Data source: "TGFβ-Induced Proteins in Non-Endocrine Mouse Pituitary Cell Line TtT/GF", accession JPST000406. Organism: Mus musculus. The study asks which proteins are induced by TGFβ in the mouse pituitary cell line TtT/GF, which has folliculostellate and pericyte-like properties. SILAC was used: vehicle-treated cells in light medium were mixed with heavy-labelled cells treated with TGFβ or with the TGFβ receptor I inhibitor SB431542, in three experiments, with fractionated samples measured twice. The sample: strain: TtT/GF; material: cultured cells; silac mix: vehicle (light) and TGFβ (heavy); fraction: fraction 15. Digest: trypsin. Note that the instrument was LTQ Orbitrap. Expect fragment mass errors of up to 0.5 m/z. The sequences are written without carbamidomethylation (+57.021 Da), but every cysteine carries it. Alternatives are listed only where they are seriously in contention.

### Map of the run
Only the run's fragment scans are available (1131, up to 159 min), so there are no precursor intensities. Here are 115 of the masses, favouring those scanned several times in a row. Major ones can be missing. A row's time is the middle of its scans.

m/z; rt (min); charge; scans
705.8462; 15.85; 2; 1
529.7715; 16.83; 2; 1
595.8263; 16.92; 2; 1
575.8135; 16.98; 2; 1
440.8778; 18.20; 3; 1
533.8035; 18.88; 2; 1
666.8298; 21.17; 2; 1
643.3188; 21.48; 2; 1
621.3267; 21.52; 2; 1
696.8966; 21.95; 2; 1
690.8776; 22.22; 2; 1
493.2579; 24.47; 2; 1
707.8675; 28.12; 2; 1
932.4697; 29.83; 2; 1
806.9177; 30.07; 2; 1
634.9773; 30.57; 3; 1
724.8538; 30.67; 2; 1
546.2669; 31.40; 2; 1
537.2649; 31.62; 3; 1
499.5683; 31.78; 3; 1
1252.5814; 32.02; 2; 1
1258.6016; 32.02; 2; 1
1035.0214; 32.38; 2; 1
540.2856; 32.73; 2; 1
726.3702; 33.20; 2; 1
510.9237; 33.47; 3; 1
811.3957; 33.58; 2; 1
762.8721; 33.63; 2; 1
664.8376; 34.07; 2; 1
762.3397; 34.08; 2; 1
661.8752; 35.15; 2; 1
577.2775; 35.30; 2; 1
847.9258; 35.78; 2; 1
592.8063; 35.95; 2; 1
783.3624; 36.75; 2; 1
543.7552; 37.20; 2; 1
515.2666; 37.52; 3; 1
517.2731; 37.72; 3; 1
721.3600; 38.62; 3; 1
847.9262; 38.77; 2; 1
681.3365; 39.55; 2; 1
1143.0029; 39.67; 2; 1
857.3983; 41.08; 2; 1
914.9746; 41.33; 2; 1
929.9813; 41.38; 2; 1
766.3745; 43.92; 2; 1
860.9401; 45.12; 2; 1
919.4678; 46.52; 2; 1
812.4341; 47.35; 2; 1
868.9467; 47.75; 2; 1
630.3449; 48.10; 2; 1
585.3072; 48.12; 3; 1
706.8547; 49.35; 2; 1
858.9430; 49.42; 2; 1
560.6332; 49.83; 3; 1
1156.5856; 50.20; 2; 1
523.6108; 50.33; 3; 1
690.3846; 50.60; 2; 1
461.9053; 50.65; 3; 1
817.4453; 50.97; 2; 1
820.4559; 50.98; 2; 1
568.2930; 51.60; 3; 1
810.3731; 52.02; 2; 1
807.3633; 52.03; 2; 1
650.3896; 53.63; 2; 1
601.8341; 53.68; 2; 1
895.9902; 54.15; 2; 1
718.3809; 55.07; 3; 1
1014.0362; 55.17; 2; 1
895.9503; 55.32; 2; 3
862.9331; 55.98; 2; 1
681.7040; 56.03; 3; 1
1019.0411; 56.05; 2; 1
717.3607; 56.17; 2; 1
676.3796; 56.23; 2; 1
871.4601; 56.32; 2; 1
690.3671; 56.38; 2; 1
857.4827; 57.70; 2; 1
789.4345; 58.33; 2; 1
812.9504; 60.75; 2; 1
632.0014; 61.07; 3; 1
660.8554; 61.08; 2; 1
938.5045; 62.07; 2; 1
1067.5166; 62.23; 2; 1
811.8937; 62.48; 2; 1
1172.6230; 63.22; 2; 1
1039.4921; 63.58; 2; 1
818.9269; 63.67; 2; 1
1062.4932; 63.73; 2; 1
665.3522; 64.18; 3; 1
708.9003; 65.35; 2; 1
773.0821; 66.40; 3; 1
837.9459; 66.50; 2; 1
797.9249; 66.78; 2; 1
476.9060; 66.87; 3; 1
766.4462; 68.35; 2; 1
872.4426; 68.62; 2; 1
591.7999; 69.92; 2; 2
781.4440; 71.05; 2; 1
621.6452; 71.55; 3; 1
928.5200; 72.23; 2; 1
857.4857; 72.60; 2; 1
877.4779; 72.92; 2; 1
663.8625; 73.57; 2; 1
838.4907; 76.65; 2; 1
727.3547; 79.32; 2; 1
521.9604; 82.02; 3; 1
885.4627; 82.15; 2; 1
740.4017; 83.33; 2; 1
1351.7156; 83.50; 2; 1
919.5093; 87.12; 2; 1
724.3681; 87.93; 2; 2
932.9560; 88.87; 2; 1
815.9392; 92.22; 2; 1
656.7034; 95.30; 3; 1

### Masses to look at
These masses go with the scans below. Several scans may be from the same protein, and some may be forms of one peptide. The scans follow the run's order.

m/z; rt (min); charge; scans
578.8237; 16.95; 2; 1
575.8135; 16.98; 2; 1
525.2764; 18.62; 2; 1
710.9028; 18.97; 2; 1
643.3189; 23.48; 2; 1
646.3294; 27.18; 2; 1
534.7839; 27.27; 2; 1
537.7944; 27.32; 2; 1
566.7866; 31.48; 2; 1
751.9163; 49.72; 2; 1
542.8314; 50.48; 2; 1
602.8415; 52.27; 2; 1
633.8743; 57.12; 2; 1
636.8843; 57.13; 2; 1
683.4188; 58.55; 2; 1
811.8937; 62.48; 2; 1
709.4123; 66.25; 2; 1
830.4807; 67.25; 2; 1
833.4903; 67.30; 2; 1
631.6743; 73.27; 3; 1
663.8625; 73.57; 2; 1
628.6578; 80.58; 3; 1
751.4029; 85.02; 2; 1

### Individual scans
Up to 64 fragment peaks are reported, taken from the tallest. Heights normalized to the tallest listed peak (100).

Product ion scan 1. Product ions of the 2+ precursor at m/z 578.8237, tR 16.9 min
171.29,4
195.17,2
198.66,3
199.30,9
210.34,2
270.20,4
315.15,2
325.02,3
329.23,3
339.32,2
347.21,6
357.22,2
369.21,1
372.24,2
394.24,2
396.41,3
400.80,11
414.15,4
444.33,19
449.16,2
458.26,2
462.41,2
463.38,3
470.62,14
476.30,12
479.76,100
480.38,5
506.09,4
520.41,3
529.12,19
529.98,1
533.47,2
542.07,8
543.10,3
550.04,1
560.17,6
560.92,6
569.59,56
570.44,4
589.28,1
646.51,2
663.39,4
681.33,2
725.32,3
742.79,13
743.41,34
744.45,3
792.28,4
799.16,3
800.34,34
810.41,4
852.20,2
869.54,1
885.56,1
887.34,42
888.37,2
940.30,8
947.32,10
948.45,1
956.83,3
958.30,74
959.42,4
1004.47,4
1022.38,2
Peak annotations:
| m/z | ion |
|---|---|
| 171.29 | a(2) |
| 199.30 | b(2) |
| 270.20 | b(3) |
| 347.21 | y(3) |
| 357.22 | b(4) |
| 400.80 | y(8)²⁺ |
| 414.15 | b(5) |
| 444.33 | y(9)²⁺ |
| 458.26 | y(4)-H2O |
| 470.62 | y(10)-H2O²⁺ |
| 476.30 | y(4) |
| 479.76 | y(10)²⁺ |
| 529.12 | y(11)²⁺ |
| 569.59 | precursor-H2O²⁺ |
| 646.51 | y(6) |
| 663.39 | b(8)-H2O |
| 725.32 | y(7)-H2O |
| 743.41 | y(7) |
| 744.45 | y(7)+i |
| 792.28 | b(9)-H2O |
| 800.34 | y(8) |
| 810.41 | b(9) |
| 887.34 | y(9) |
| 888.37 | y(9)+i |
| 940.30 | y(10)-H2O |
| 947.32 | b(10) |
| 948.45 | b(10)+i |
| 958.30 | y(10) |
| 959.42 | y(10)+i |
| 1004.47 | b(11) |
First choice: VVASGPGLEHGK[Label:13C(6)]
Probability correct: 0.99

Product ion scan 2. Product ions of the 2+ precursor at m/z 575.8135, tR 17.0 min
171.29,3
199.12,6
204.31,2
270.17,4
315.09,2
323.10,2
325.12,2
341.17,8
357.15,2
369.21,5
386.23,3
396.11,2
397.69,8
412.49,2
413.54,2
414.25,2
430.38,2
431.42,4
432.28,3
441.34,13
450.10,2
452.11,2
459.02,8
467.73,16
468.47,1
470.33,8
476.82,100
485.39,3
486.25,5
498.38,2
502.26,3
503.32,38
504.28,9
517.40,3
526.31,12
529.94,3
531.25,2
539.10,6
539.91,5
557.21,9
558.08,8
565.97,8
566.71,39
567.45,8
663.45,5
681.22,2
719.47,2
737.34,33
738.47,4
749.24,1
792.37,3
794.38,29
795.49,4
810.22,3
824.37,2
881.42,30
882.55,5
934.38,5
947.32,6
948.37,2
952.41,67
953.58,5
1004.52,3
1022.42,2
Against scan 1, the neutral mass is about 6.02 Da lighter. Shared peaks include that scan's b(2), b(3), b(4), b(5), b(10) and b(11). Shifted by that mass, divided by the ion's charge: that scan's y(3) to 341.17, y(4) to 470.33, y(7) to 737.34, y(8) to 794.38, y(8)²⁺ to 397.69.
Peak annotations:
| m/z | ion |
|---|---|
| 199.12 | b(2) |
| 270.17 | b(3) |
| 341.17 | y(3) |
| 357.15 | b(4) |
| 369.21 | y(7)²⁺ |
| 386.23 | a(5) |
| 396.11 | b(5)-H2O |
| 397.69 | y(8)²⁺ |
| 414.25 | b(5) |
| 441.34 | y(9)²⁺ |
| 467.73 | y(10)-H2O²⁺ |
| 470.33 | y(4) |
| 476.82 | y(10)²⁺ |
| 526.31 | y(11)²⁺ |
| 566.71 | precursor-H2O²⁺ |
| 663.45 | b(8)-H2O |
| 737.34 | y(7) |
| 738.47 | y(7)+i |
| 792.37 | b(9)-H2O |
| 794.38 | y(8) |
| 795.49 | y(8)+i |
| 881.42 | y(9) |
| 882.55 | y(9)+i |
| 934.38 | y(10)-H2O |
| 947.32 | b(10) |
| 948.37 | b(10)+i |
| 952.41 | y(10) |
| 953.58 | y(10)+i |
| 1004.52 | b(11) |
First choice: VVASGPGLEHGK
Probability correct: 0.99

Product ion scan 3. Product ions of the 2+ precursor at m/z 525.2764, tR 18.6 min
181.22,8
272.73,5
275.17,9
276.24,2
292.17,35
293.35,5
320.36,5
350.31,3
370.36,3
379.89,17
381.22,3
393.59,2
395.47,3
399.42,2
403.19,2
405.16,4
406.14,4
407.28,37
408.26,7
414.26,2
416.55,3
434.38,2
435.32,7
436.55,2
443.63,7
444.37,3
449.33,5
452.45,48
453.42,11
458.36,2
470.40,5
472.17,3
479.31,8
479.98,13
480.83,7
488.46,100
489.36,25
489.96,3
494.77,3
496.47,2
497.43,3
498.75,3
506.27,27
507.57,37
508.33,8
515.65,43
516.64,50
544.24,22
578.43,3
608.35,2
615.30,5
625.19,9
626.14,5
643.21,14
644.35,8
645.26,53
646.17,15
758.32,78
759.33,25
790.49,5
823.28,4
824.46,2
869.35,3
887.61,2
Peak annotations:
| m/z | ion |
|---|---|
| 181.22 | y(1) |
| 275.17 | b(2)-NH3 |
| 292.17 | b(2) |
| 379.89 | y(6)²⁺ |
| 405.16 | b(3) |
| 407.28 | y(3) |
| 408.26 | y(3)+i |
| 506.27 | b(4) |
| 516.64 | precursor-H2O²⁺ |
| 544.24 | y(4) |
| 625.19 | b(5)-H2O |
| 643.21 | b(5) |
| 644.35 | b(5)+i |
| 645.26 | y(5) |
| 646.17 | y(5)+i |
| 758.32 | y(6) |
| 759.33 | y(6)+i |
First choice: YQITHPER[Label:13C(6)]
Probability correct: 0.99

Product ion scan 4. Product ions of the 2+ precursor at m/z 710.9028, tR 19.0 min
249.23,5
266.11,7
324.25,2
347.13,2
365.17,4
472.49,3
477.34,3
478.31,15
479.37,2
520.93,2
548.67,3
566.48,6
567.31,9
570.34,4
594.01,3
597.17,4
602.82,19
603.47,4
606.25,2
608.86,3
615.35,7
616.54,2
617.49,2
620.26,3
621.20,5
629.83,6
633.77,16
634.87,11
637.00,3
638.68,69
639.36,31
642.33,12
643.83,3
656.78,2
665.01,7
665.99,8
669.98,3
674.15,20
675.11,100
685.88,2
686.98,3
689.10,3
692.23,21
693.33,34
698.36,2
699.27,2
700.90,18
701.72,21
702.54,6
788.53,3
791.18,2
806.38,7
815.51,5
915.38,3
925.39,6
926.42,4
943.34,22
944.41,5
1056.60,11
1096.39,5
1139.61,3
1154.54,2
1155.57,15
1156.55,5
Peak annotations:
| m/z | ion |
|---|---|
| 249.23 | b(2)-NH3 |
| 266.11 | b(2) |
| 347.13 | b(3)-H2O |
| 365.17 | b(3) |
| 478.31 | y(4) or b(4) |
| 606.25 | b(5) |
| 615.35 | y(5) |
| 616.54 | y(5)+i |
| 642.33 | y(11)²⁺ |
| 701.72 | precursor-H2O²⁺ |
| 788.53 | b(7)-H2O |
| 806.38 | b(7) |
| 815.51 | y(7) |
| 943.34 | y(8) or b(8) |
| 1056.60 | y(9) |
| 1139.61 | b(10) |
| 1155.57 | y(10) |
| 1156.55 | y(10)+i |
First choice: HQVIQTVHPVEK[Label:13C(6)]
Probability correct: 0.99

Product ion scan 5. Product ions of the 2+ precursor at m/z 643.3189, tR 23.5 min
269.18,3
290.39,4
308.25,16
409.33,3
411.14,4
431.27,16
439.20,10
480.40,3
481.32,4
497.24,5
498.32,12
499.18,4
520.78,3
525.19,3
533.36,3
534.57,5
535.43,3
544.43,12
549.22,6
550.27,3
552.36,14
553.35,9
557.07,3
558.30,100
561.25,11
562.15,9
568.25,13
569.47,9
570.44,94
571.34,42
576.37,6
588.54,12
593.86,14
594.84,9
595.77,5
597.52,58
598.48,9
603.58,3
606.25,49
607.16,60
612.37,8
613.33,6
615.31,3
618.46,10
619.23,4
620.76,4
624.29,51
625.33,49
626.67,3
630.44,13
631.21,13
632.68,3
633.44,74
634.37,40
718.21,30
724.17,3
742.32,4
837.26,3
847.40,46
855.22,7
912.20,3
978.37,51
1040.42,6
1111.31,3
Peak annotations:
| m/z | ion |
|---|---|
| 308.25 | b(3) |
| 411.14 | a(4) |
| 431.27 | y(4) |
| 439.20 | b(4) |
| 544.43 | y(5) |
| 558.30 | y(10)²⁺ |
| 568.25 | b(5) |
| 593.86 | y(11)²⁺ |
| 718.21 | y(7) |
| 724.17 | b(7)-H2O |
| 742.32 | b(7) |
| 837.26 | b(8)-H2O |
| 847.40 | y(8) |
| 855.22 | b(8) |
| 978.37 | y(9) |
| 1040.42 | b(10) |
| 1111.31 | b(11) |
First choice: VAHMESSLGQAR
Probability correct: 0.99

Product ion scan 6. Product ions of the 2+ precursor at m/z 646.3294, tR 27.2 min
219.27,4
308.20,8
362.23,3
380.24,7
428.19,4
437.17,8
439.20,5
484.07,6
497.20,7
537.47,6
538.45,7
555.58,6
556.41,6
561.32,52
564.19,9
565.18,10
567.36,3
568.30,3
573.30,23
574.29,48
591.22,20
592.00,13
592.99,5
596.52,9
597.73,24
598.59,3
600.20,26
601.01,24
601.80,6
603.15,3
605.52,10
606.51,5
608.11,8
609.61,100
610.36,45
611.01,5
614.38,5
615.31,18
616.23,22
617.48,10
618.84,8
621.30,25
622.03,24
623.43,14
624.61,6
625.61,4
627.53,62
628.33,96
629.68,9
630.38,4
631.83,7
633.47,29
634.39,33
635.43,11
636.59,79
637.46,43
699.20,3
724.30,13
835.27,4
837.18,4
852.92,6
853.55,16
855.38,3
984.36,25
Compared with scan 5, the neutral mass is about 6.02 Da heavier. Shared peaks include scan 5's b(3), b(4) and b(8). Moved by the same mass, divided by the ion's charge: that scan's y(4) to 437.17, y(8) to 853.55, y(9) to 984.36, y(10)²⁺ to 561.32.
Peak annotations:
| m/z | ion |
|---|---|
| 308.20 | b(3) |
| 362.23 | y(3)-H2O |
| 380.24 | y(3) |
| 437.17 | y(4) |
| 439.20 | b(4) |
| 561.32 | y(10)²⁺ |
| 724.30 | y(7) or b(7)-H2O |
| 853.55 | y(8) |
| 855.38 | b(8) |
| 984.36 | y(9) |
First choice: VAHMESSLGQAR[Label:13C(6)]
Probability correct: 0.90

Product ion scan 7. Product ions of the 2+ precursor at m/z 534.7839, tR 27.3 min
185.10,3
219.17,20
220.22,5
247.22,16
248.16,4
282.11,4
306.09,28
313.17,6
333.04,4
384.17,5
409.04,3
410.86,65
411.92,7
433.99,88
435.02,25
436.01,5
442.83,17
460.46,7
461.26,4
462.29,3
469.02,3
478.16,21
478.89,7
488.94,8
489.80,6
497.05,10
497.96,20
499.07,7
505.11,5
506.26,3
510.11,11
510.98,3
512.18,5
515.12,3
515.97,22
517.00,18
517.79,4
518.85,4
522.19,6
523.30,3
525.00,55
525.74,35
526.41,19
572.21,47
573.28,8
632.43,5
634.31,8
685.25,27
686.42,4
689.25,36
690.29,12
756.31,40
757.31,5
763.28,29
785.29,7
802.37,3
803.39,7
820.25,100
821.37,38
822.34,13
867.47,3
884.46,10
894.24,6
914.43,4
Peak annotations:
| m/z | ion |
|---|---|
| 185.10 | b(2) |
| 306.09 | y(2) |
| 313.17 | b(3) |
| 384.17 | b(4) |
| 442.83 | y(7)²⁺ |
| 478.16 | y(8)²⁺ |
| 525.74 | precursor-H2O²⁺ |
| 572.21 | y(4) |
| 573.28 | y(4)+i |
| 634.31 | b(6) |
| 685.25 | y(5) |
| 686.42 | y(5)+i |
| 756.31 | y(6) |
| 757.31 | y(6)+i |
| 763.28 | b(7) |
| 884.46 | y(7) |
First choice: LAQALHEMR
Probability correct: 0.99

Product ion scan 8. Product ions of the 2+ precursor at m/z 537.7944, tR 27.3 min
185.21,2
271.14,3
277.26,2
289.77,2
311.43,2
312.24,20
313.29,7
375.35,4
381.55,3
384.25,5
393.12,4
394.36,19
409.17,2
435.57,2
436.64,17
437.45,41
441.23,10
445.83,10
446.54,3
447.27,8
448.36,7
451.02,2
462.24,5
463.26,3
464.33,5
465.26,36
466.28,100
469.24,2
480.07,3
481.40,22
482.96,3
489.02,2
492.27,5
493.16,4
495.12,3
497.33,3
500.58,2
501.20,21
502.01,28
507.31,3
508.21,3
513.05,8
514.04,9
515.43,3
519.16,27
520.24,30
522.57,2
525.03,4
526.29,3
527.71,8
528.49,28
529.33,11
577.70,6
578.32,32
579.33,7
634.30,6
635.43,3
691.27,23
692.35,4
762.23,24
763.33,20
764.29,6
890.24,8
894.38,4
Against scan 7, this peptide measures about 6.02 Da heavier. Shared peaks include that scan's b(4) and b(6). Shifted by that mass, divided by the ion's charge: that scan's y(2) to 312.24, y(4) to 578.32, y(5) to 691.27, y(6) to 762.23, y(7)²⁺ to 445.83.
Peak annotations:
| m/z | ion |
|---|---|
| 312.24 | y(2) |
| 384.25 | b(4) |
| 441.23 | y(3) |
| 445.83 | y(7)²⁺ |
| 481.40 | y(8)²⁺ |
| 497.33 | b(5) |
| 578.32 | y(4) |
| 579.33 | y(4)+i |
| 634.30 | b(6) |
| 635.43 | b(6)+i |
| 691.27 | y(5) |
| 692.35 | y(5)+i |
| 762.23 | y(6) |
| 894.38 | b(8) |
First choice: LAQALHEMR[Label:13C(6)]
Probability correct: 0.99

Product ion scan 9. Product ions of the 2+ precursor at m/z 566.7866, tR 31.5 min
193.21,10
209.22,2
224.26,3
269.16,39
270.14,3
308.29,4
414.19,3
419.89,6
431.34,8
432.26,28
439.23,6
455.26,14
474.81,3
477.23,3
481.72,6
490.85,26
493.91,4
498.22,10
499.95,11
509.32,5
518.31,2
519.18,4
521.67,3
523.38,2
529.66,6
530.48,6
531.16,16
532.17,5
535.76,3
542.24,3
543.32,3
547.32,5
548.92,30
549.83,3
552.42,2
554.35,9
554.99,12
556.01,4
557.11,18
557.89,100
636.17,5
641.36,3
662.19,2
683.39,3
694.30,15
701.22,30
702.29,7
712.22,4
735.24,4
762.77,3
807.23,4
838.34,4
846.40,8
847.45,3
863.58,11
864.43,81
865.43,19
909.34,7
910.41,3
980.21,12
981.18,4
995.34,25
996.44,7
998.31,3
Peak annotations:
| m/z | ion |
|---|---|
| 224.26 | y(2) |
| 269.16 | b(2) |
| 414.19 | y(4)-H2O |
| 432.26 | y(4) |
| 439.23 | b(4) |
| 455.26 | b(8)²⁺ |
| 490.85 | b(9)²⁺ |
| 498.22 | y(9)²⁺ |
| 547.32 | y(5) |
| 557.89 | precursor-H2O²⁺ |
| 694.30 | y(6) |
| 701.22 | b(6) |
| 702.29 | b(6)+i |
| 838.34 | b(7) |
| 846.40 | y(8)-H2O |
| 864.43 | y(8) |
| 865.43 | y(8)+i |
| 909.34 | b(8) |
| 910.41 | b(8)+i |
| 995.34 | y(9) |
| 996.44 | y(9)+i |
First choice: HMGLFDHAAK[Label:13C(6)]
Probability correct: 0.99

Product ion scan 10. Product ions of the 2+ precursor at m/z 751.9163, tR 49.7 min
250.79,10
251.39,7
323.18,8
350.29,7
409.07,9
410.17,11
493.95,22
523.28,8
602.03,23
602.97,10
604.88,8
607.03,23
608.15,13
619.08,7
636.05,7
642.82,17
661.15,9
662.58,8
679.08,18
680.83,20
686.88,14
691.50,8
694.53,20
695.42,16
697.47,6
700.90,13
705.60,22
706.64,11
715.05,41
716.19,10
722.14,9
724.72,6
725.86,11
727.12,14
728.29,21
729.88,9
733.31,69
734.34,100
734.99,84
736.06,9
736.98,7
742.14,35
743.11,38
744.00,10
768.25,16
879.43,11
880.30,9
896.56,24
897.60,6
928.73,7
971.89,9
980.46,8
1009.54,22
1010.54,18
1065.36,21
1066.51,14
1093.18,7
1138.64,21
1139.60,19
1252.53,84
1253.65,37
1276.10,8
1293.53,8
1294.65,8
Peak annotations:
| m/z | ion |
|---|---|
| 250.79 | b(2) |
| 323.18 | y(3) |
| 410.17 | y(4) |
| 493.95 | b(4) |
| 523.28 | y(5) |
| 607.03 | b(5) |
| 734.99 | b(6) |
| 736.06 | b(6)+i |
| 743.11 | precursor-H2O²⁺ |
| 768.25 | y(8) |
| 879.43 | b(8) or y(9)-NH3 |
| 896.56 | y(9) |
| 897.60 | y(9)+i |
| 980.46 | b(9) |
| 1009.54 | y(10) |
| 1093.18 | b(10) |
| 1138.64 | y(11) |
| 1139.60 | y(11)+i |
| 1252.53 | y(12) |
| 1253.65 | y(12)+i |
| 1293.53 | b(12) |
First choice: LHNELQSGTLSLGK[Label:13C(6)]
Probability correct: 0.99

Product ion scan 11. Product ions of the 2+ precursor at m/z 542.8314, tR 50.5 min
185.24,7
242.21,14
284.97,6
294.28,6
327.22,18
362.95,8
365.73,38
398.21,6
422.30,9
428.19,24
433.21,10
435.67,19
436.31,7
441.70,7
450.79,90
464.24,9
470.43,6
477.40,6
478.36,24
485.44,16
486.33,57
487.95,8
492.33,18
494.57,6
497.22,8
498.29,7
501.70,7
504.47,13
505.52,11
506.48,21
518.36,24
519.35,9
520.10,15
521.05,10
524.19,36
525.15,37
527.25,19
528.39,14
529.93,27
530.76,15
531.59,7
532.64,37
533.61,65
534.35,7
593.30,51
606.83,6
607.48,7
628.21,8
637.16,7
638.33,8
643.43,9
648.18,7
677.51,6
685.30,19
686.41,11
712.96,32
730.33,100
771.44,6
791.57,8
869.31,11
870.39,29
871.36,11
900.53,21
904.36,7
Peak annotations:
| m/z | ion |
|---|---|
| 185.24 | b(2) |
| 242.21 | b(3) |
| 294.28 | y(2) |
| 327.22 | a(4) |
| 365.73 | y(6)²⁺ |
| 422.30 | y(7)²⁺ |
| 450.79 | y(8)²⁺ |
| 478.36 | y(4) |
| 486.33 | y(9)²⁺ |
| 492.33 | b(5) |
| 533.61 | precursor-H2O²⁺ |
| 593.30 | y(5) |
| 607.48 | b(6) |
| 730.33 | y(6) |
| 791.57 | b(8) |
| 900.53 | y(8) |
| 904.36 | b(9) |
First choice: LAGLHDAILR[Label:13C(6)]
Probability correct: 0.99

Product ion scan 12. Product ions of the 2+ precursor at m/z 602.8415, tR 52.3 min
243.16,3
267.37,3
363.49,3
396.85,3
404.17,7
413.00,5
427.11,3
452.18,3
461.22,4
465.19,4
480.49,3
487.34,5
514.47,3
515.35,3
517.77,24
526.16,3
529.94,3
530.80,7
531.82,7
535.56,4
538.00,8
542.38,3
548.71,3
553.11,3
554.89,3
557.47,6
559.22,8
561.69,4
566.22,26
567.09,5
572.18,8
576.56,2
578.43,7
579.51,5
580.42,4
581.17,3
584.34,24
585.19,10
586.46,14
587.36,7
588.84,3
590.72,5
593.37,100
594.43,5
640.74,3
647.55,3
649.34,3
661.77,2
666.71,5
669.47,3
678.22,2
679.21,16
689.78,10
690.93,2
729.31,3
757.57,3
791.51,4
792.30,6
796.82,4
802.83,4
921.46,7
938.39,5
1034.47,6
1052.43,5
Peak annotations:
| m/z | ion |
|---|---|
| 404.17 | y(3) |
| 517.77 | y(8)²⁺ or b(9)-H2O²⁺ |
| 526.16 | b(5) |
| 593.37 | precursor-H2O²⁺ |
| 679.21 | y(5) |
| 792.30 | y(6) |
| 938.39 | b(8) |
| 1052.43 | b(9) |
First choice: VALEIFQHNK[Label:13C(6)]
Probability correct: 0.99

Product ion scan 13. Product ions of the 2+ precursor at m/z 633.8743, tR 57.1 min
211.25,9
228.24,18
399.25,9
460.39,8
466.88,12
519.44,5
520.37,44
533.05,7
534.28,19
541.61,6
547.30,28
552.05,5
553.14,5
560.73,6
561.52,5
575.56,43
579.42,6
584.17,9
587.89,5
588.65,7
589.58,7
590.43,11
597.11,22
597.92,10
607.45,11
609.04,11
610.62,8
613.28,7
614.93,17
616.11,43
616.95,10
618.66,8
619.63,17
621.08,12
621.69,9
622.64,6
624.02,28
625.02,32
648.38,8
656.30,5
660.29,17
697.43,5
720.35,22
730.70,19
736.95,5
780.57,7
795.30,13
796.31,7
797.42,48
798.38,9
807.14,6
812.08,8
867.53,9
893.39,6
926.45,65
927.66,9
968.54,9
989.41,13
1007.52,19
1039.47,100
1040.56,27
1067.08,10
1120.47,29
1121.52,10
Peak annotations:
| m/z | ion |
|---|---|
| 228.24 | b(2) |
| 399.25 | y(7)²⁺ |
| 460.39 | y(4) |
| 520.37 | y(9)²⁺ |
| 547.30 | y(5) |
| 575.56 | y(10)-H2O²⁺ |
| 607.45 | b(5) |
| 625.02 | precursor-H2O²⁺ |
| 660.29 | y(6) |
| 720.35 | b(6) |
| 797.42 | y(7) |
| 798.38 | y(7)+i |
| 926.45 | y(8) |
| 989.41 | b(9)-H2O |
| 1007.52 | b(9) |
| 1039.47 | y(9) |
| 1040.56 | y(9)+i |
| 1120.47 | b(10) |
| 1121.52 | b(10)+i |
First choice: VQIEHISSLIK
Probability correct: 0.99

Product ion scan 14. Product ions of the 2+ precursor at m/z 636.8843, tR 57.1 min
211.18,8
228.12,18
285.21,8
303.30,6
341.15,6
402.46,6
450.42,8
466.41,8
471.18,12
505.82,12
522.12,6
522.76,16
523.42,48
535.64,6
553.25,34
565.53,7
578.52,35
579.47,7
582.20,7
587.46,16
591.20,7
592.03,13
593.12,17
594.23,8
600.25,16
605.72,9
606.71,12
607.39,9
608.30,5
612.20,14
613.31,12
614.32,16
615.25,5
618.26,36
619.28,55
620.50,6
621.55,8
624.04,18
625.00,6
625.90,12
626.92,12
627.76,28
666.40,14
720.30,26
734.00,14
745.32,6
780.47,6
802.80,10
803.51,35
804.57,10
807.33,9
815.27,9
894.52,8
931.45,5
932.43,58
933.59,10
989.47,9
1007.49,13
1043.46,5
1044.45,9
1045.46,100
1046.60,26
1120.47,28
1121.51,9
Against scan 13, the neutral mass is about 6.02 Da heavier. The peaks in common include that scan's b(2), b(6), b(9) and b(10). Moved by the same mass: scan 13's y(5) to 553.25, y(6) to 666.40, y(7) to 803.51, y(8) to 932.43, y(9) to 1045.46.
Peak annotations:
| m/z | ion |
|---|---|
| 228.12 | b(2) |
| 341.15 | b(3) |
| 523.42 | y(9)²⁺ |
| 553.25 | y(5) |
| 587.46 | y(10)²⁺ |
| 627.76 | precursor-H2O²⁺ |
| 666.40 | y(6) |
| 720.30 | b(6) |
| 803.51 | y(7) |
| 804.57 | y(7)+i |
| 807.33 | b(7) |
| 894.52 | b(8) |
| 932.43 | y(8) |
| 933.59 | y(8)+i |
| 989.47 | b(9)-H2O |
| 1007.49 | b(9) |
| 1045.46 | y(9) |
| 1046.60 | y(9)+i |
| 1120.47 | b(10) |
| 1121.51 | b(10)+i |
First choice: VQIEHISSLIK[Label:13C(6)]
Probability correct: 0.99

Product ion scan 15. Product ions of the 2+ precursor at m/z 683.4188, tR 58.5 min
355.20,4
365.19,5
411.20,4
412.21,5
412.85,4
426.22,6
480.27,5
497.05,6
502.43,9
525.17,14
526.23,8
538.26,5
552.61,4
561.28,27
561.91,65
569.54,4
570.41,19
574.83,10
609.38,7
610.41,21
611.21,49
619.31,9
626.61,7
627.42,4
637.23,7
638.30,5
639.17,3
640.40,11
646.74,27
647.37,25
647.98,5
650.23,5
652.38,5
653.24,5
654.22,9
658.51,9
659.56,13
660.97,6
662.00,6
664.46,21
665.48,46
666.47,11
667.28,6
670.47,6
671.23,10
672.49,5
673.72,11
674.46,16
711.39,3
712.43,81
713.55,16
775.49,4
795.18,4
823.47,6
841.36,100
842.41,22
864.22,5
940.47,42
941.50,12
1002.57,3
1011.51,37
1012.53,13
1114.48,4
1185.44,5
Peak annotations:
| m/z | ion |
|---|---|
| 355.20 | b(3) |
| 365.19 | y(3) |
| 426.22 | b(4) |
| 502.43 | y(4) |
| 525.17 | b(5) |
| 561.28 | y(10)-H2O²⁺ |
| 570.41 | y(10)²⁺ |
| 637.23 | b(6)-NH3 |
| 654.22 | b(6) |
| 674.46 | precursor-H2O²⁺ |
| 712.43 | y(6) |
| 713.55 | y(6)+i |
| 823.47 | y(7)-H2O |
| 841.36 | y(7) |
| 842.41 | y(7)+i |
| 940.47 | y(8) |
| 941.50 | y(8)+i |
| 1011.51 | y(9) |
| 1012.53 | y(9)+i |
| 1114.48 | b(10) |
| 1185.44 | b(11) |
First choice: LLQAVEPIHLAR[Label:13C(6)]
Probability correct: 0.99

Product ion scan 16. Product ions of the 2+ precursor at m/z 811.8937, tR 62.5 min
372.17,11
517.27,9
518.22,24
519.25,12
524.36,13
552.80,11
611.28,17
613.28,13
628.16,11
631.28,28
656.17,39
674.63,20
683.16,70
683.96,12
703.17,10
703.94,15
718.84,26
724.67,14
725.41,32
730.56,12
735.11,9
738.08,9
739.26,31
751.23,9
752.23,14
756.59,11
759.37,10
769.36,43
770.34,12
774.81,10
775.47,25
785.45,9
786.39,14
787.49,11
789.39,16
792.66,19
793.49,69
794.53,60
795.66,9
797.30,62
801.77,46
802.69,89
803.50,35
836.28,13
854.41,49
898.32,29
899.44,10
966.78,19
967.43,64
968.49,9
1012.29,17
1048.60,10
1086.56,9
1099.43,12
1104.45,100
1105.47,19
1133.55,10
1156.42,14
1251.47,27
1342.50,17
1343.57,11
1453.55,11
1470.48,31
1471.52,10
Peak annotations:
| m/z | ion |
|---|---|
| 372.17 | b(3) |
| 524.36 | y(4) |
| 552.80 | y(9)²⁺ |
| 611.28 | y(5) |
| 628.16 | a(5) |
| 656.17 | b(5) |
| 683.16 | y(11)²⁺ |
| 718.84 | y(12)²⁺ |
| 725.41 | y(6) |
| 751.23 | b(6)-H2O |
| 752.23 | b(6)-NH3 |
| 769.36 | b(6) |
| 770.34 | b(6)+i |
| 802.69 | precursor-H2O²⁺ |
| 836.28 | y(7)-H2O |
| 854.41 | y(7) |
| 898.32 | b(7) |
| 899.44 | b(7)+i |
| 967.43 | y(8) |
| 968.49 | y(8)+i |
| 1012.29 | b(8) |
| 1099.43 | b(9) |
| 1104.45 | y(9) |
| 1105.47 | y(9)+i |
| 1156.42 | b(10) |
| 1251.47 | y(10) |
| 1342.50 | b(11) |
| 1343.57 | b(11)+i |
| 1453.55 | b(12)-NH3 |
| 1470.48 | b(12) |
| 1471.52 | b(12)+i |
First choice: WANFHLENSGWQK[Label:13C(6)]
Probability correct: 0.99

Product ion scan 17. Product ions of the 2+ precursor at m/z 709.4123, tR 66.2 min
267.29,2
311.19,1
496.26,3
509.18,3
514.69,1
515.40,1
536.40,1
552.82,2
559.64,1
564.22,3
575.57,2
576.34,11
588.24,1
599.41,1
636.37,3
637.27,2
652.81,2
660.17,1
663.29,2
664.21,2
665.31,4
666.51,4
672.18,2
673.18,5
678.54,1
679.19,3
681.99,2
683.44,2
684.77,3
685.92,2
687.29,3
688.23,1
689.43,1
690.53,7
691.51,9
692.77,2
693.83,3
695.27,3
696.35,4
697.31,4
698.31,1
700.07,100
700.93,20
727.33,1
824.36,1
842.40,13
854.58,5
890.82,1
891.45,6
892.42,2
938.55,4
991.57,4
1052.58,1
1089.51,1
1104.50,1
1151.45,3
Peak annotations:
| m/z | ion |
|---|---|
| 496.26 | y(8)²⁺ |
| 552.82 | y(9)²⁺ |
| 564.22 | b(5) |
| 576.34 | y(5) |
| 652.81 | y(11)²⁺ |
| 691.51 | y(6) |
| 700.07 | precursor-H2O²⁺ |
| 842.40 | b(7) |
| 854.58 | y(7) |
| 991.57 | y(8) |
| 1151.45 | b(10) |
First choice: LSLLHYDPIVNK[Label:13C(6)]
Probability correct: 0.99

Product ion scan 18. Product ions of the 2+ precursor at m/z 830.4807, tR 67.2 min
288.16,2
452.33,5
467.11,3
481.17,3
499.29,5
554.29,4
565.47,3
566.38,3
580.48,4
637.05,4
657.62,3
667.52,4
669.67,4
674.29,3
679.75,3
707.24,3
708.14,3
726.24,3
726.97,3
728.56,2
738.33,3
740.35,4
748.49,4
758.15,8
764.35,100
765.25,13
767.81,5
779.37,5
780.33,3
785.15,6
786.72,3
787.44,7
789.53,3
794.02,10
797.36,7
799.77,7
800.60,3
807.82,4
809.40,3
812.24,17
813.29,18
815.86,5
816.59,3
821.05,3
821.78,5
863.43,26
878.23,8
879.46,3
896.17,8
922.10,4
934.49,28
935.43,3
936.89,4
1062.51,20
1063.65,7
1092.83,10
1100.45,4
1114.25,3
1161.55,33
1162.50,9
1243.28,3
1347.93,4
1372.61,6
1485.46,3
Peak annotations:
| m/z | ion |
|---|---|
| 288.16 | y(2) |
| 481.17 | b(5)-H2O |
| 499.29 | b(5) |
| 554.29 | y(4) |
| 674.29 | y(12)²⁺ |
| 726.24 | b(7) |
| 738.33 | y(13)²⁺ |
| 764.35 | y(6) |
| 765.25 | y(6)+i |
| 779.37 | b(8)-H2O |
| 797.36 | b(8) |
| 863.43 | y(7) |
| 934.49 | y(8) |
| 935.43 | y(8)+i |
| 1062.51 | y(9) |
| 1063.65 | y(9)+i |
| 1161.55 | y(10) |
| 1162.50 | y(10)+i |
| 1372.61 | b(13) |
First choice: ALQSVVQAVPLHELR
Probability correct: 0.99

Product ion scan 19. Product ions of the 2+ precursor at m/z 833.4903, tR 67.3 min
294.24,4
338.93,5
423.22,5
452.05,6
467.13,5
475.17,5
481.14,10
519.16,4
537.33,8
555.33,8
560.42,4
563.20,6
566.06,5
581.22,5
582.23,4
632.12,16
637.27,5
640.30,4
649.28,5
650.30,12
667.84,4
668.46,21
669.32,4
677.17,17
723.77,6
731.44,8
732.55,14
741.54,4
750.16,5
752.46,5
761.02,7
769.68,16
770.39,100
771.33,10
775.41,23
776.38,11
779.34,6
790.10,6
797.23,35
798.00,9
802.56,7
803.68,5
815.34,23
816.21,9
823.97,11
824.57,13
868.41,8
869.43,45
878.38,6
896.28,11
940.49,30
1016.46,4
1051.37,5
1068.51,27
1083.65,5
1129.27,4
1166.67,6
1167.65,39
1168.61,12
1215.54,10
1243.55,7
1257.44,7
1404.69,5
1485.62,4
Compared with scan 18, this peptide measures about 6.02 Da heavier. Shared peaks include that scan's b(8). Moved by the same mass: scan 18's y(2) to 294.24, y(6) to 770.39, y(7) to 869.43, y(8) to 940.49, y(9) to 1068.51.
Peak annotations:
| m/z | ion |
|---|---|
| 294.24 | y(2) |
| 423.22 | y(3) |
| 481.14 | b(5)-H2O |
| 581.22 | b(6)-NH3 |
| 668.46 | y(12)-H2O²⁺ |
| 677.17 | y(12)²⁺ |
| 732.55 | y(13)-H2O²⁺ |
| 741.54 | y(13)²⁺ |
| 770.39 | y(6) |
| 771.33 | y(6)+i |
| 779.34 | b(8)-H2O |
| 797.23 | b(8) |
| 824.57 | precursor-H2O²⁺ |
| 868.41 | a(9) |
| 869.43 | y(7) |
| 878.38 | b(9)-H2O |
| 896.28 | b(9) |
| 940.49 | y(8) |
| 1068.51 | y(9) |
| 1167.65 | y(10) |
| 1168.61 | y(10)+i |
| 1215.54 | a(12) |
| 1243.55 | b(12) |
| 1485.62 | b(14) |
First choice: ALQSVVQAVPLHELR[Label:13C(6)]
Probability correct: 0.99

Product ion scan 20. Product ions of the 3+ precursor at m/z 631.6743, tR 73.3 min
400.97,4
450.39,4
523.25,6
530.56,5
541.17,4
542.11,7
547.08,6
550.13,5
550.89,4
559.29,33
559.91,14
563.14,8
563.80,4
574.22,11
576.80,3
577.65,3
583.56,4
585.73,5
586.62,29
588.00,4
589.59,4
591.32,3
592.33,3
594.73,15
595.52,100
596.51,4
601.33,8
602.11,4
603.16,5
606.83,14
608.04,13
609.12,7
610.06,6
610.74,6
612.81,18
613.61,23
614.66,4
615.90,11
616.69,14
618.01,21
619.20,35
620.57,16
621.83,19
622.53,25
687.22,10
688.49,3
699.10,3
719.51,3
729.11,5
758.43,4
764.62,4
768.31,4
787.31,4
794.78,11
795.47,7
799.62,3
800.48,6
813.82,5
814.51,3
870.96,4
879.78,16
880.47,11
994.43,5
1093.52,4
Peak annotations:
| m/z | ion |
|---|---|
| 400.97 | y(8)²⁺ |
| 450.39 | y(9)²⁺ |
| 574.22 | y(6) |
| 594.73 | b(10)-H2O²⁺ |
| 687.22 | y(7) |
| 768.31 | b(6) |
| 800.48 | y(8) |
| 879.78 | y(16)²⁺ |
| 994.43 | b(8) |
| 1093.52 | b(9) |
First choice: K[Label:13C(6)]WDTCAPEVILHAVGGK[Label:13C(6)]
Probability correct: 0.99

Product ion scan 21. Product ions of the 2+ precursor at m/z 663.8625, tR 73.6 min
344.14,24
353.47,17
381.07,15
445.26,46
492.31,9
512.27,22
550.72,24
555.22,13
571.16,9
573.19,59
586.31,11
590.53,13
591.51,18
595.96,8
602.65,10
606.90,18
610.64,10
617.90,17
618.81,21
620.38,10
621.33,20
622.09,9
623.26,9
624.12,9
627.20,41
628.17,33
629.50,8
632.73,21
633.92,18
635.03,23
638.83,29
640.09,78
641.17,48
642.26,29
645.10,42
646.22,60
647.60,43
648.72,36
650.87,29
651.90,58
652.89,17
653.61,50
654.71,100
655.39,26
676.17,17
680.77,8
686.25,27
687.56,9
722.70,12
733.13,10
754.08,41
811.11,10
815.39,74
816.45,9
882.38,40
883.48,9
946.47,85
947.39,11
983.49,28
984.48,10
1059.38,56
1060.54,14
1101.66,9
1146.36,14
Peak annotations:
| m/z | ion |
|---|---|
| 344.14 | y(2) |
| 381.07 | b(4) |
| 445.26 | y(3) |
| 512.27 | b(5) |
| 555.22 | y(4)-H2O |
| 573.19 | y(4) |
| 623.26 | b(6)-H2O |
| 654.71 | precursor-H2O²⁺ |
| 686.25 | y(5) |
| 815.39 | y(6) |
| 816.45 | y(6)+i |
| 882.38 | b(8) |
| 883.48 | b(8)+i |
| 946.47 | y(7) |
| 947.39 | y(7)+i |
| 983.49 | b(9) |
| 984.48 | b(9)+i |
| 1059.38 | y(8) |
| 1060.54 | y(8)+i |
| 1146.36 | b(10) |
First choice: GPILMELQTYR[Label:13C(6)]
Probability correct: 0.99

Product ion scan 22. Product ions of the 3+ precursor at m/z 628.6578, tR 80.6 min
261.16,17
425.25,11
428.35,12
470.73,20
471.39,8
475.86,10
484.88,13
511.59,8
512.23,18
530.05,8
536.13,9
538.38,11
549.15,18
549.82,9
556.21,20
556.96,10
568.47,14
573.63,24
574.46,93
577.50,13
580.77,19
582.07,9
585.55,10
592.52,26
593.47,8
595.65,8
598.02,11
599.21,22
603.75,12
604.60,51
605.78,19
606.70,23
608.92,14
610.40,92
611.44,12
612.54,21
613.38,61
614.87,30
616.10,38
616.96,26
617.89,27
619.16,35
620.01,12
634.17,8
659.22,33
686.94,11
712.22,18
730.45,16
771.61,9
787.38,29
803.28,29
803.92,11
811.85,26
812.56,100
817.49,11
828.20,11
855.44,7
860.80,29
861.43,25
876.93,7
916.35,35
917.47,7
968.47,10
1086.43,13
Peak annotations:
| m/z | ion |
|---|---|
| 261.16 | b(2) |
| 425.25 | y(5) |
| 428.35 | b(8)²⁺ |
| 484.88 | b(9)²⁺ |
| 512.23 | y(6) |
| 530.05 | b(5)-H2O |
| 549.15 | b(10)²⁺ |
| 574.46 | y(18)³⁺ |
| 612.54 | y(13)²⁺ |
| 613.38 | b(12)²⁺ |
| 659.22 | y(7) |
| 686.94 | b(13)²⁺ |
| 712.22 | y(15)²⁺ or y(8)-H2O |
| 730.45 | y(8) or b(14)²⁺ |
| 787.38 | y(9) |
| 812.56 | y(17)²⁺ |
| 855.44 | b(8) |
| 860.80 | y(18)²⁺ |
| 916.35 | y(10) |
| 917.47 | y(10)+i |
| 968.47 | b(9) |
| 1086.43 | y(12) |
First choice: YPSLSLHGIEGAFSGSGAK[Label:13C(6)]
Probability correct: 0.99

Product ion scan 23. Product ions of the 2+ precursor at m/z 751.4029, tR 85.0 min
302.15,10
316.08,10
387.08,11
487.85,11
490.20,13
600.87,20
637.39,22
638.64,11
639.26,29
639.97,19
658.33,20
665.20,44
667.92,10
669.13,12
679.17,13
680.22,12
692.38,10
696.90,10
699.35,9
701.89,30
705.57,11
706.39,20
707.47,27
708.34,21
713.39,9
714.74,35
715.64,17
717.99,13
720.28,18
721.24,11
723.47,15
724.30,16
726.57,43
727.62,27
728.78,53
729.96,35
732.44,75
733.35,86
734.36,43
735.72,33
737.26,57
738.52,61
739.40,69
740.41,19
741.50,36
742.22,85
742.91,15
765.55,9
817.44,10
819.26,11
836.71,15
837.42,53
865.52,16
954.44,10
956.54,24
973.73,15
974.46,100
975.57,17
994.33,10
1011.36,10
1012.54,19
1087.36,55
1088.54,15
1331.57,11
Peak annotations:
| m/z | ion |
|---|---|
| 302.15 | b(3) |
| 316.08 | y(2) |
| 387.08 | a(4) |
| 487.85 | y(8)²⁺ |
| 490.20 | y(4) |
| 600.87 | y(10)²⁺ |
| 637.39 | y(5) |
| 658.33 | y(11)²⁺ |
| 665.20 | b(6) |
| 701.89 | y(12)²⁺ |
| 742.22 | precursor-H2O²⁺ |
| 837.42 | y(7) |
| 865.52 | b(8) |
| 956.54 | y(8)-H2O |
| 974.46 | y(8) |
| 975.57 | y(8)+i |
| 1012.54 | b(9) |
| 1087.36 | y(9) |
| 1088.54 | y(9)+i |
| 1331.57 | b(12)-H2O |
First choice: VSDILHSIFSSYK[Label:13C(6)]
Probability correct: 0.99

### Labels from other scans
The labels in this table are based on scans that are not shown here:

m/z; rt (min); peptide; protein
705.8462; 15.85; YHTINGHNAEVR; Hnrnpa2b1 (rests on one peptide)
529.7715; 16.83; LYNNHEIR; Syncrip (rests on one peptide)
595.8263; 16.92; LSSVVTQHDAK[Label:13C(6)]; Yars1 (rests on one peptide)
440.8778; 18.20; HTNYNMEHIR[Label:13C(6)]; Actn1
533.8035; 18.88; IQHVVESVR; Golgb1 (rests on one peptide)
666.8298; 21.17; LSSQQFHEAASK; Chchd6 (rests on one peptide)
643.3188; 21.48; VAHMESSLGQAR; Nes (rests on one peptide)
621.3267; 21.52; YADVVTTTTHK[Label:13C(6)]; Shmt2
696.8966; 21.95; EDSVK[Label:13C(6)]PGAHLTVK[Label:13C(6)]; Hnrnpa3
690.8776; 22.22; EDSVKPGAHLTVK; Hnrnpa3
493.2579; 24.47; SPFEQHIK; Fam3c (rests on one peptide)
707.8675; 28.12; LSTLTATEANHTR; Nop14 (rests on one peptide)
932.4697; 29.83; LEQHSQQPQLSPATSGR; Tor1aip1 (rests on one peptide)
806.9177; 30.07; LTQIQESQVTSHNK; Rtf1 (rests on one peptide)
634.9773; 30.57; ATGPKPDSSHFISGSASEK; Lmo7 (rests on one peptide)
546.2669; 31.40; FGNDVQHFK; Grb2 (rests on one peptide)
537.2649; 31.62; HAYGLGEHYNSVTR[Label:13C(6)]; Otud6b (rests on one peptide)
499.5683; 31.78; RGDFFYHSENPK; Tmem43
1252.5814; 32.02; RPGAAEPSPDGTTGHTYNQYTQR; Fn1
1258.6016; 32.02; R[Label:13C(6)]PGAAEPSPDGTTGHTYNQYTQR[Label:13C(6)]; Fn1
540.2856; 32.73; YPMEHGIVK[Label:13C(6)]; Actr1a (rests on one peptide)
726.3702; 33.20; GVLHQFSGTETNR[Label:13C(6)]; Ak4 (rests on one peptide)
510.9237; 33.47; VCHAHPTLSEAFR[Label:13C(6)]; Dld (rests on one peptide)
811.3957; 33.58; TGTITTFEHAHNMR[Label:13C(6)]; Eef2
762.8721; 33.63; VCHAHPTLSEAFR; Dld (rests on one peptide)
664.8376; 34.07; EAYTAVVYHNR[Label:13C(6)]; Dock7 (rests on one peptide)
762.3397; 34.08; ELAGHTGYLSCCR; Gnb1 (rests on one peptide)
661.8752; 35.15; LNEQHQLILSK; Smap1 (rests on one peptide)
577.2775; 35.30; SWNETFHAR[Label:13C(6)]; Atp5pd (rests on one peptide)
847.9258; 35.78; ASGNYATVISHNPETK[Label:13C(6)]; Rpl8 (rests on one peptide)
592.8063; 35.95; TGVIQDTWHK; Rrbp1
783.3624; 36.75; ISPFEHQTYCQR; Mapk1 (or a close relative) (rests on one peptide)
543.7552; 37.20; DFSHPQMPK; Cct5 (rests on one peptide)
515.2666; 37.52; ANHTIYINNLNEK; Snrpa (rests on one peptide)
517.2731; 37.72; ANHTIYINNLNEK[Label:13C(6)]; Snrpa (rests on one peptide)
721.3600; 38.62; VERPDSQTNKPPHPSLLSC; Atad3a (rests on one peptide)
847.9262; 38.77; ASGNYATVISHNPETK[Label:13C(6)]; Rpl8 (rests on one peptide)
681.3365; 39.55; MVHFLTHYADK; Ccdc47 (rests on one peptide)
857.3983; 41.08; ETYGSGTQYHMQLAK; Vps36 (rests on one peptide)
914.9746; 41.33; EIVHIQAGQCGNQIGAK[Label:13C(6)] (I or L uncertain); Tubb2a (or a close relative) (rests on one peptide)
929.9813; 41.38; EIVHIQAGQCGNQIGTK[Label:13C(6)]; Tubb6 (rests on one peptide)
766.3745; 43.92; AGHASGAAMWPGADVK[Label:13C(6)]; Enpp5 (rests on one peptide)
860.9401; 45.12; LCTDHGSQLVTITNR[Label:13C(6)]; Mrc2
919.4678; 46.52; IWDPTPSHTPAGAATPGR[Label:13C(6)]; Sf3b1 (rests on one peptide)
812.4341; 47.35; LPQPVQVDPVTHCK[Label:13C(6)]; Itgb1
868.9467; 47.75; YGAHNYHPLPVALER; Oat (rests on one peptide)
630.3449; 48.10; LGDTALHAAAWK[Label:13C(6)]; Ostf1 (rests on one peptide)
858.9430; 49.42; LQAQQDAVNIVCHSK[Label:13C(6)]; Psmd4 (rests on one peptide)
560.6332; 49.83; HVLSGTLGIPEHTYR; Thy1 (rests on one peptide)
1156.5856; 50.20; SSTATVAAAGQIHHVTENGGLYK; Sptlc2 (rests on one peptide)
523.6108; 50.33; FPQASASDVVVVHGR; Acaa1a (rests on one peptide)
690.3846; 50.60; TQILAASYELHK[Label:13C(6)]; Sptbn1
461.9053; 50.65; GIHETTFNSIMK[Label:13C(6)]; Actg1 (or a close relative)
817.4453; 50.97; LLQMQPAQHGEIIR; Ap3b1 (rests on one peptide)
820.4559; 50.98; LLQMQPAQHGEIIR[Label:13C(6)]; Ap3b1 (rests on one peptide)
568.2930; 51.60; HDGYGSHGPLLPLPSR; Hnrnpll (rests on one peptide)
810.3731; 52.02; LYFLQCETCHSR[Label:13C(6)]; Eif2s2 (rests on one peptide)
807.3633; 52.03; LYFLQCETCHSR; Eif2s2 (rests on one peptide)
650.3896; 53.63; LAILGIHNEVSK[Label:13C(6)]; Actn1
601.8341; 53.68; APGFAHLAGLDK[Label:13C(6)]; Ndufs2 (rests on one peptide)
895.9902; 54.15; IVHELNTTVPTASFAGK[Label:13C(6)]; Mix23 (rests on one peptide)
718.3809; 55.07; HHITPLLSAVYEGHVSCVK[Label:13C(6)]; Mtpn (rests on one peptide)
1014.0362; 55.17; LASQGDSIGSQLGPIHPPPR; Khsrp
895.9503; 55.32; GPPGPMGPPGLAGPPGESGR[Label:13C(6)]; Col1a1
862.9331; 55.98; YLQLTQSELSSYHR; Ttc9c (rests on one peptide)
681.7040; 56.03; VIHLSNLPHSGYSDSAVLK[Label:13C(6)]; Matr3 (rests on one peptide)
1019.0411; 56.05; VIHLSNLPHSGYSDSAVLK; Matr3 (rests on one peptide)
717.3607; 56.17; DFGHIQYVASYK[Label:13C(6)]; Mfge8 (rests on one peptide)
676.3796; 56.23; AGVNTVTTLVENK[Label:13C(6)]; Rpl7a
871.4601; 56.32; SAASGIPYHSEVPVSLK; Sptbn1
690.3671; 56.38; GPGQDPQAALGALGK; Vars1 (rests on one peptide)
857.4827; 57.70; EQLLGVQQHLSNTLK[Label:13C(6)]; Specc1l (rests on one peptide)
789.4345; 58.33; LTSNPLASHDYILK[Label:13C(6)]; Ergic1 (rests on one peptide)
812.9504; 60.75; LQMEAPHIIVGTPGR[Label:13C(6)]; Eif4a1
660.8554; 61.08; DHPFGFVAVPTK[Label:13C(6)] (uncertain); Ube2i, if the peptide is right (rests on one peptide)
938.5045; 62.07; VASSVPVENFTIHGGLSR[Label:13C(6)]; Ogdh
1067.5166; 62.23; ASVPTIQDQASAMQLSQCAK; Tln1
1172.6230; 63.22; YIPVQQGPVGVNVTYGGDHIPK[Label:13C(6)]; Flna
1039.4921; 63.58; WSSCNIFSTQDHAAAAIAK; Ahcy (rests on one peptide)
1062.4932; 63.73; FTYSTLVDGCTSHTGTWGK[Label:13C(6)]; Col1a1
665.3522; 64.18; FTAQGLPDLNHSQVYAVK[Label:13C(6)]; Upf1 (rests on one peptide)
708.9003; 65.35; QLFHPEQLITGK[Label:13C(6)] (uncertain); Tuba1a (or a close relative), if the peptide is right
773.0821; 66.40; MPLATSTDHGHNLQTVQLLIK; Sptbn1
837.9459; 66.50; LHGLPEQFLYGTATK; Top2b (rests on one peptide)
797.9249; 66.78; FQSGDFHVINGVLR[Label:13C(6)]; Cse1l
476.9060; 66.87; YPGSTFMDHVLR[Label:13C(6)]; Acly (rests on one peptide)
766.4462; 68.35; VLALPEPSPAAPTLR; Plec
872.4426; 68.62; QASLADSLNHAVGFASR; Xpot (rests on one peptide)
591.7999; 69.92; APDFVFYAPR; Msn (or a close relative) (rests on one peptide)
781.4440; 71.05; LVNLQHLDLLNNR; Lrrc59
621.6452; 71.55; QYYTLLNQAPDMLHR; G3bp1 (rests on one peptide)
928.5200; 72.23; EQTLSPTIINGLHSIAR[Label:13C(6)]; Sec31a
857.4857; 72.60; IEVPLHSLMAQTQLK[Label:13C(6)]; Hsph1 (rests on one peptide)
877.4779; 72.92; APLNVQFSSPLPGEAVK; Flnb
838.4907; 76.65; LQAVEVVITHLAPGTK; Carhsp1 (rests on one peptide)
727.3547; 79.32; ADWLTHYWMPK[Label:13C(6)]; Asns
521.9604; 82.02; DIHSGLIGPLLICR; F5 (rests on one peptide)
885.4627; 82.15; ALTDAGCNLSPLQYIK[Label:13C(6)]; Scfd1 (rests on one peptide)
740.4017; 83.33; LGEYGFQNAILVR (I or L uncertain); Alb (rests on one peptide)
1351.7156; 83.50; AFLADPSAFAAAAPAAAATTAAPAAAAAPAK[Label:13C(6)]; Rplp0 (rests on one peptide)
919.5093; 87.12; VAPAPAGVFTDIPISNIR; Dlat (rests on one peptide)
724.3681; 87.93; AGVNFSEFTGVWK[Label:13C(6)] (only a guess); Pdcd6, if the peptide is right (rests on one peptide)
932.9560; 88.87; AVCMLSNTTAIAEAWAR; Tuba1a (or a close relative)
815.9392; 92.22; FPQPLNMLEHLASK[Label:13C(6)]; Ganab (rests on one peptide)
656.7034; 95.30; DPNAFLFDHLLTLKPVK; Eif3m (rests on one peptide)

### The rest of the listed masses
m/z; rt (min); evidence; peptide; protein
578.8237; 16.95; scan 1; VVASGPGLEHGK[Label:13C(6)]; Flnb
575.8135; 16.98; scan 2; VVASGPGLEHGK; Flnb
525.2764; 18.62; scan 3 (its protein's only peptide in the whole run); YQITHPER[Label:13C(6)]; Gmppa (rests on one peptide)
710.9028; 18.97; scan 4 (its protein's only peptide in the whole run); HQVIQTVHPVEK[Label:13C(6)]; Adnp (rests on one peptide)
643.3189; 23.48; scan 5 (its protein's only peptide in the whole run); VAHMESSLGQAR; Nes (rests on one peptide)
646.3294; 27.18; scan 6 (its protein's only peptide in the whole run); VAHMESSLGQAR[Label:13C(6)]; Nes (rests on one peptide)
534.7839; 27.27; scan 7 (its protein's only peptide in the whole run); LAQALHEMR; Lmnb1 (rests on one peptide)
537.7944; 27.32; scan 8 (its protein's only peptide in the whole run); LAQALHEMR[Label:13C(6)]; Lmnb1 (rests on one peptide)
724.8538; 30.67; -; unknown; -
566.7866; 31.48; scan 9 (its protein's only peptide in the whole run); HMGLFDHAAK[Label:13C(6)]; Idh3a (rests on one peptide)
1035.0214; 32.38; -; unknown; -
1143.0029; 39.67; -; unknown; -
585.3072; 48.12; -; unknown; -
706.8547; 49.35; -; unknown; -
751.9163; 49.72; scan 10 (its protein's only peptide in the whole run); LHNELQSGTLSLGK[Label:13C(6)]; Rrp12 (rests on one peptide)
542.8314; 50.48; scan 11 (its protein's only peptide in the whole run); LAGLHDAILR[Label:13C(6)]; Abcb7 (rests on one peptide)
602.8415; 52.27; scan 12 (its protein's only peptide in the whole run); VALEIFQHNK[Label:13C(6)]; Mrpl39 (rests on one peptide)
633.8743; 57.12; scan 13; VQIEHISSLIK; Psmd11
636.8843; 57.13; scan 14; VQIEHISSLIK[Label:13C(6)]; Psmd11
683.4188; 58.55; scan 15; LLQAVEPIHLAR[Label:13C(6)]; Psmd5
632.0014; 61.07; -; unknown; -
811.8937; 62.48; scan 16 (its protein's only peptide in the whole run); WANFHLENSGWQK[Label:13C(6)]; Pls3 (rests on one peptide)
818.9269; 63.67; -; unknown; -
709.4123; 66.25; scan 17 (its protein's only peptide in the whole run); LSLLHYDPIVNK[Label:13C(6)]; Mrpl33 (rests on one peptide)
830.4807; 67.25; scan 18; ALQSVVQAVPLHELR; Psmd5
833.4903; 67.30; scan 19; ALQSVVQAVPLHELR[Label:13C(6)]; Psmd5
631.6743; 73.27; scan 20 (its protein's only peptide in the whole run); K[Label:13C(6)]WDTCAPEVILHAVGGK[Label:13C(6)]; Bpnt1 (rests on one peptide)
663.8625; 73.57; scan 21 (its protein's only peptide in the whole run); GPILMELQTYR[Label:13C(6)]; Pdha1 (rests on one peptide)
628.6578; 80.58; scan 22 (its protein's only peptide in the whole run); YPSLSLHGIEGAFSGSGAK[Label:13C(6)]; Cndp2 (rests on one peptide)
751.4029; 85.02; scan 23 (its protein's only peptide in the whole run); VSDILHSIFSSYK[Label:13C(6)]; Ipo5 (rests on one peptide)

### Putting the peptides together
- Scans 15, 18 and 19: 2 peptides of 26S proteasome non-ATPase regulatory subunit 5 (Psmd5, Q8BJY1). These scans cover residues 24-38 and 71-82 of its 504 residues.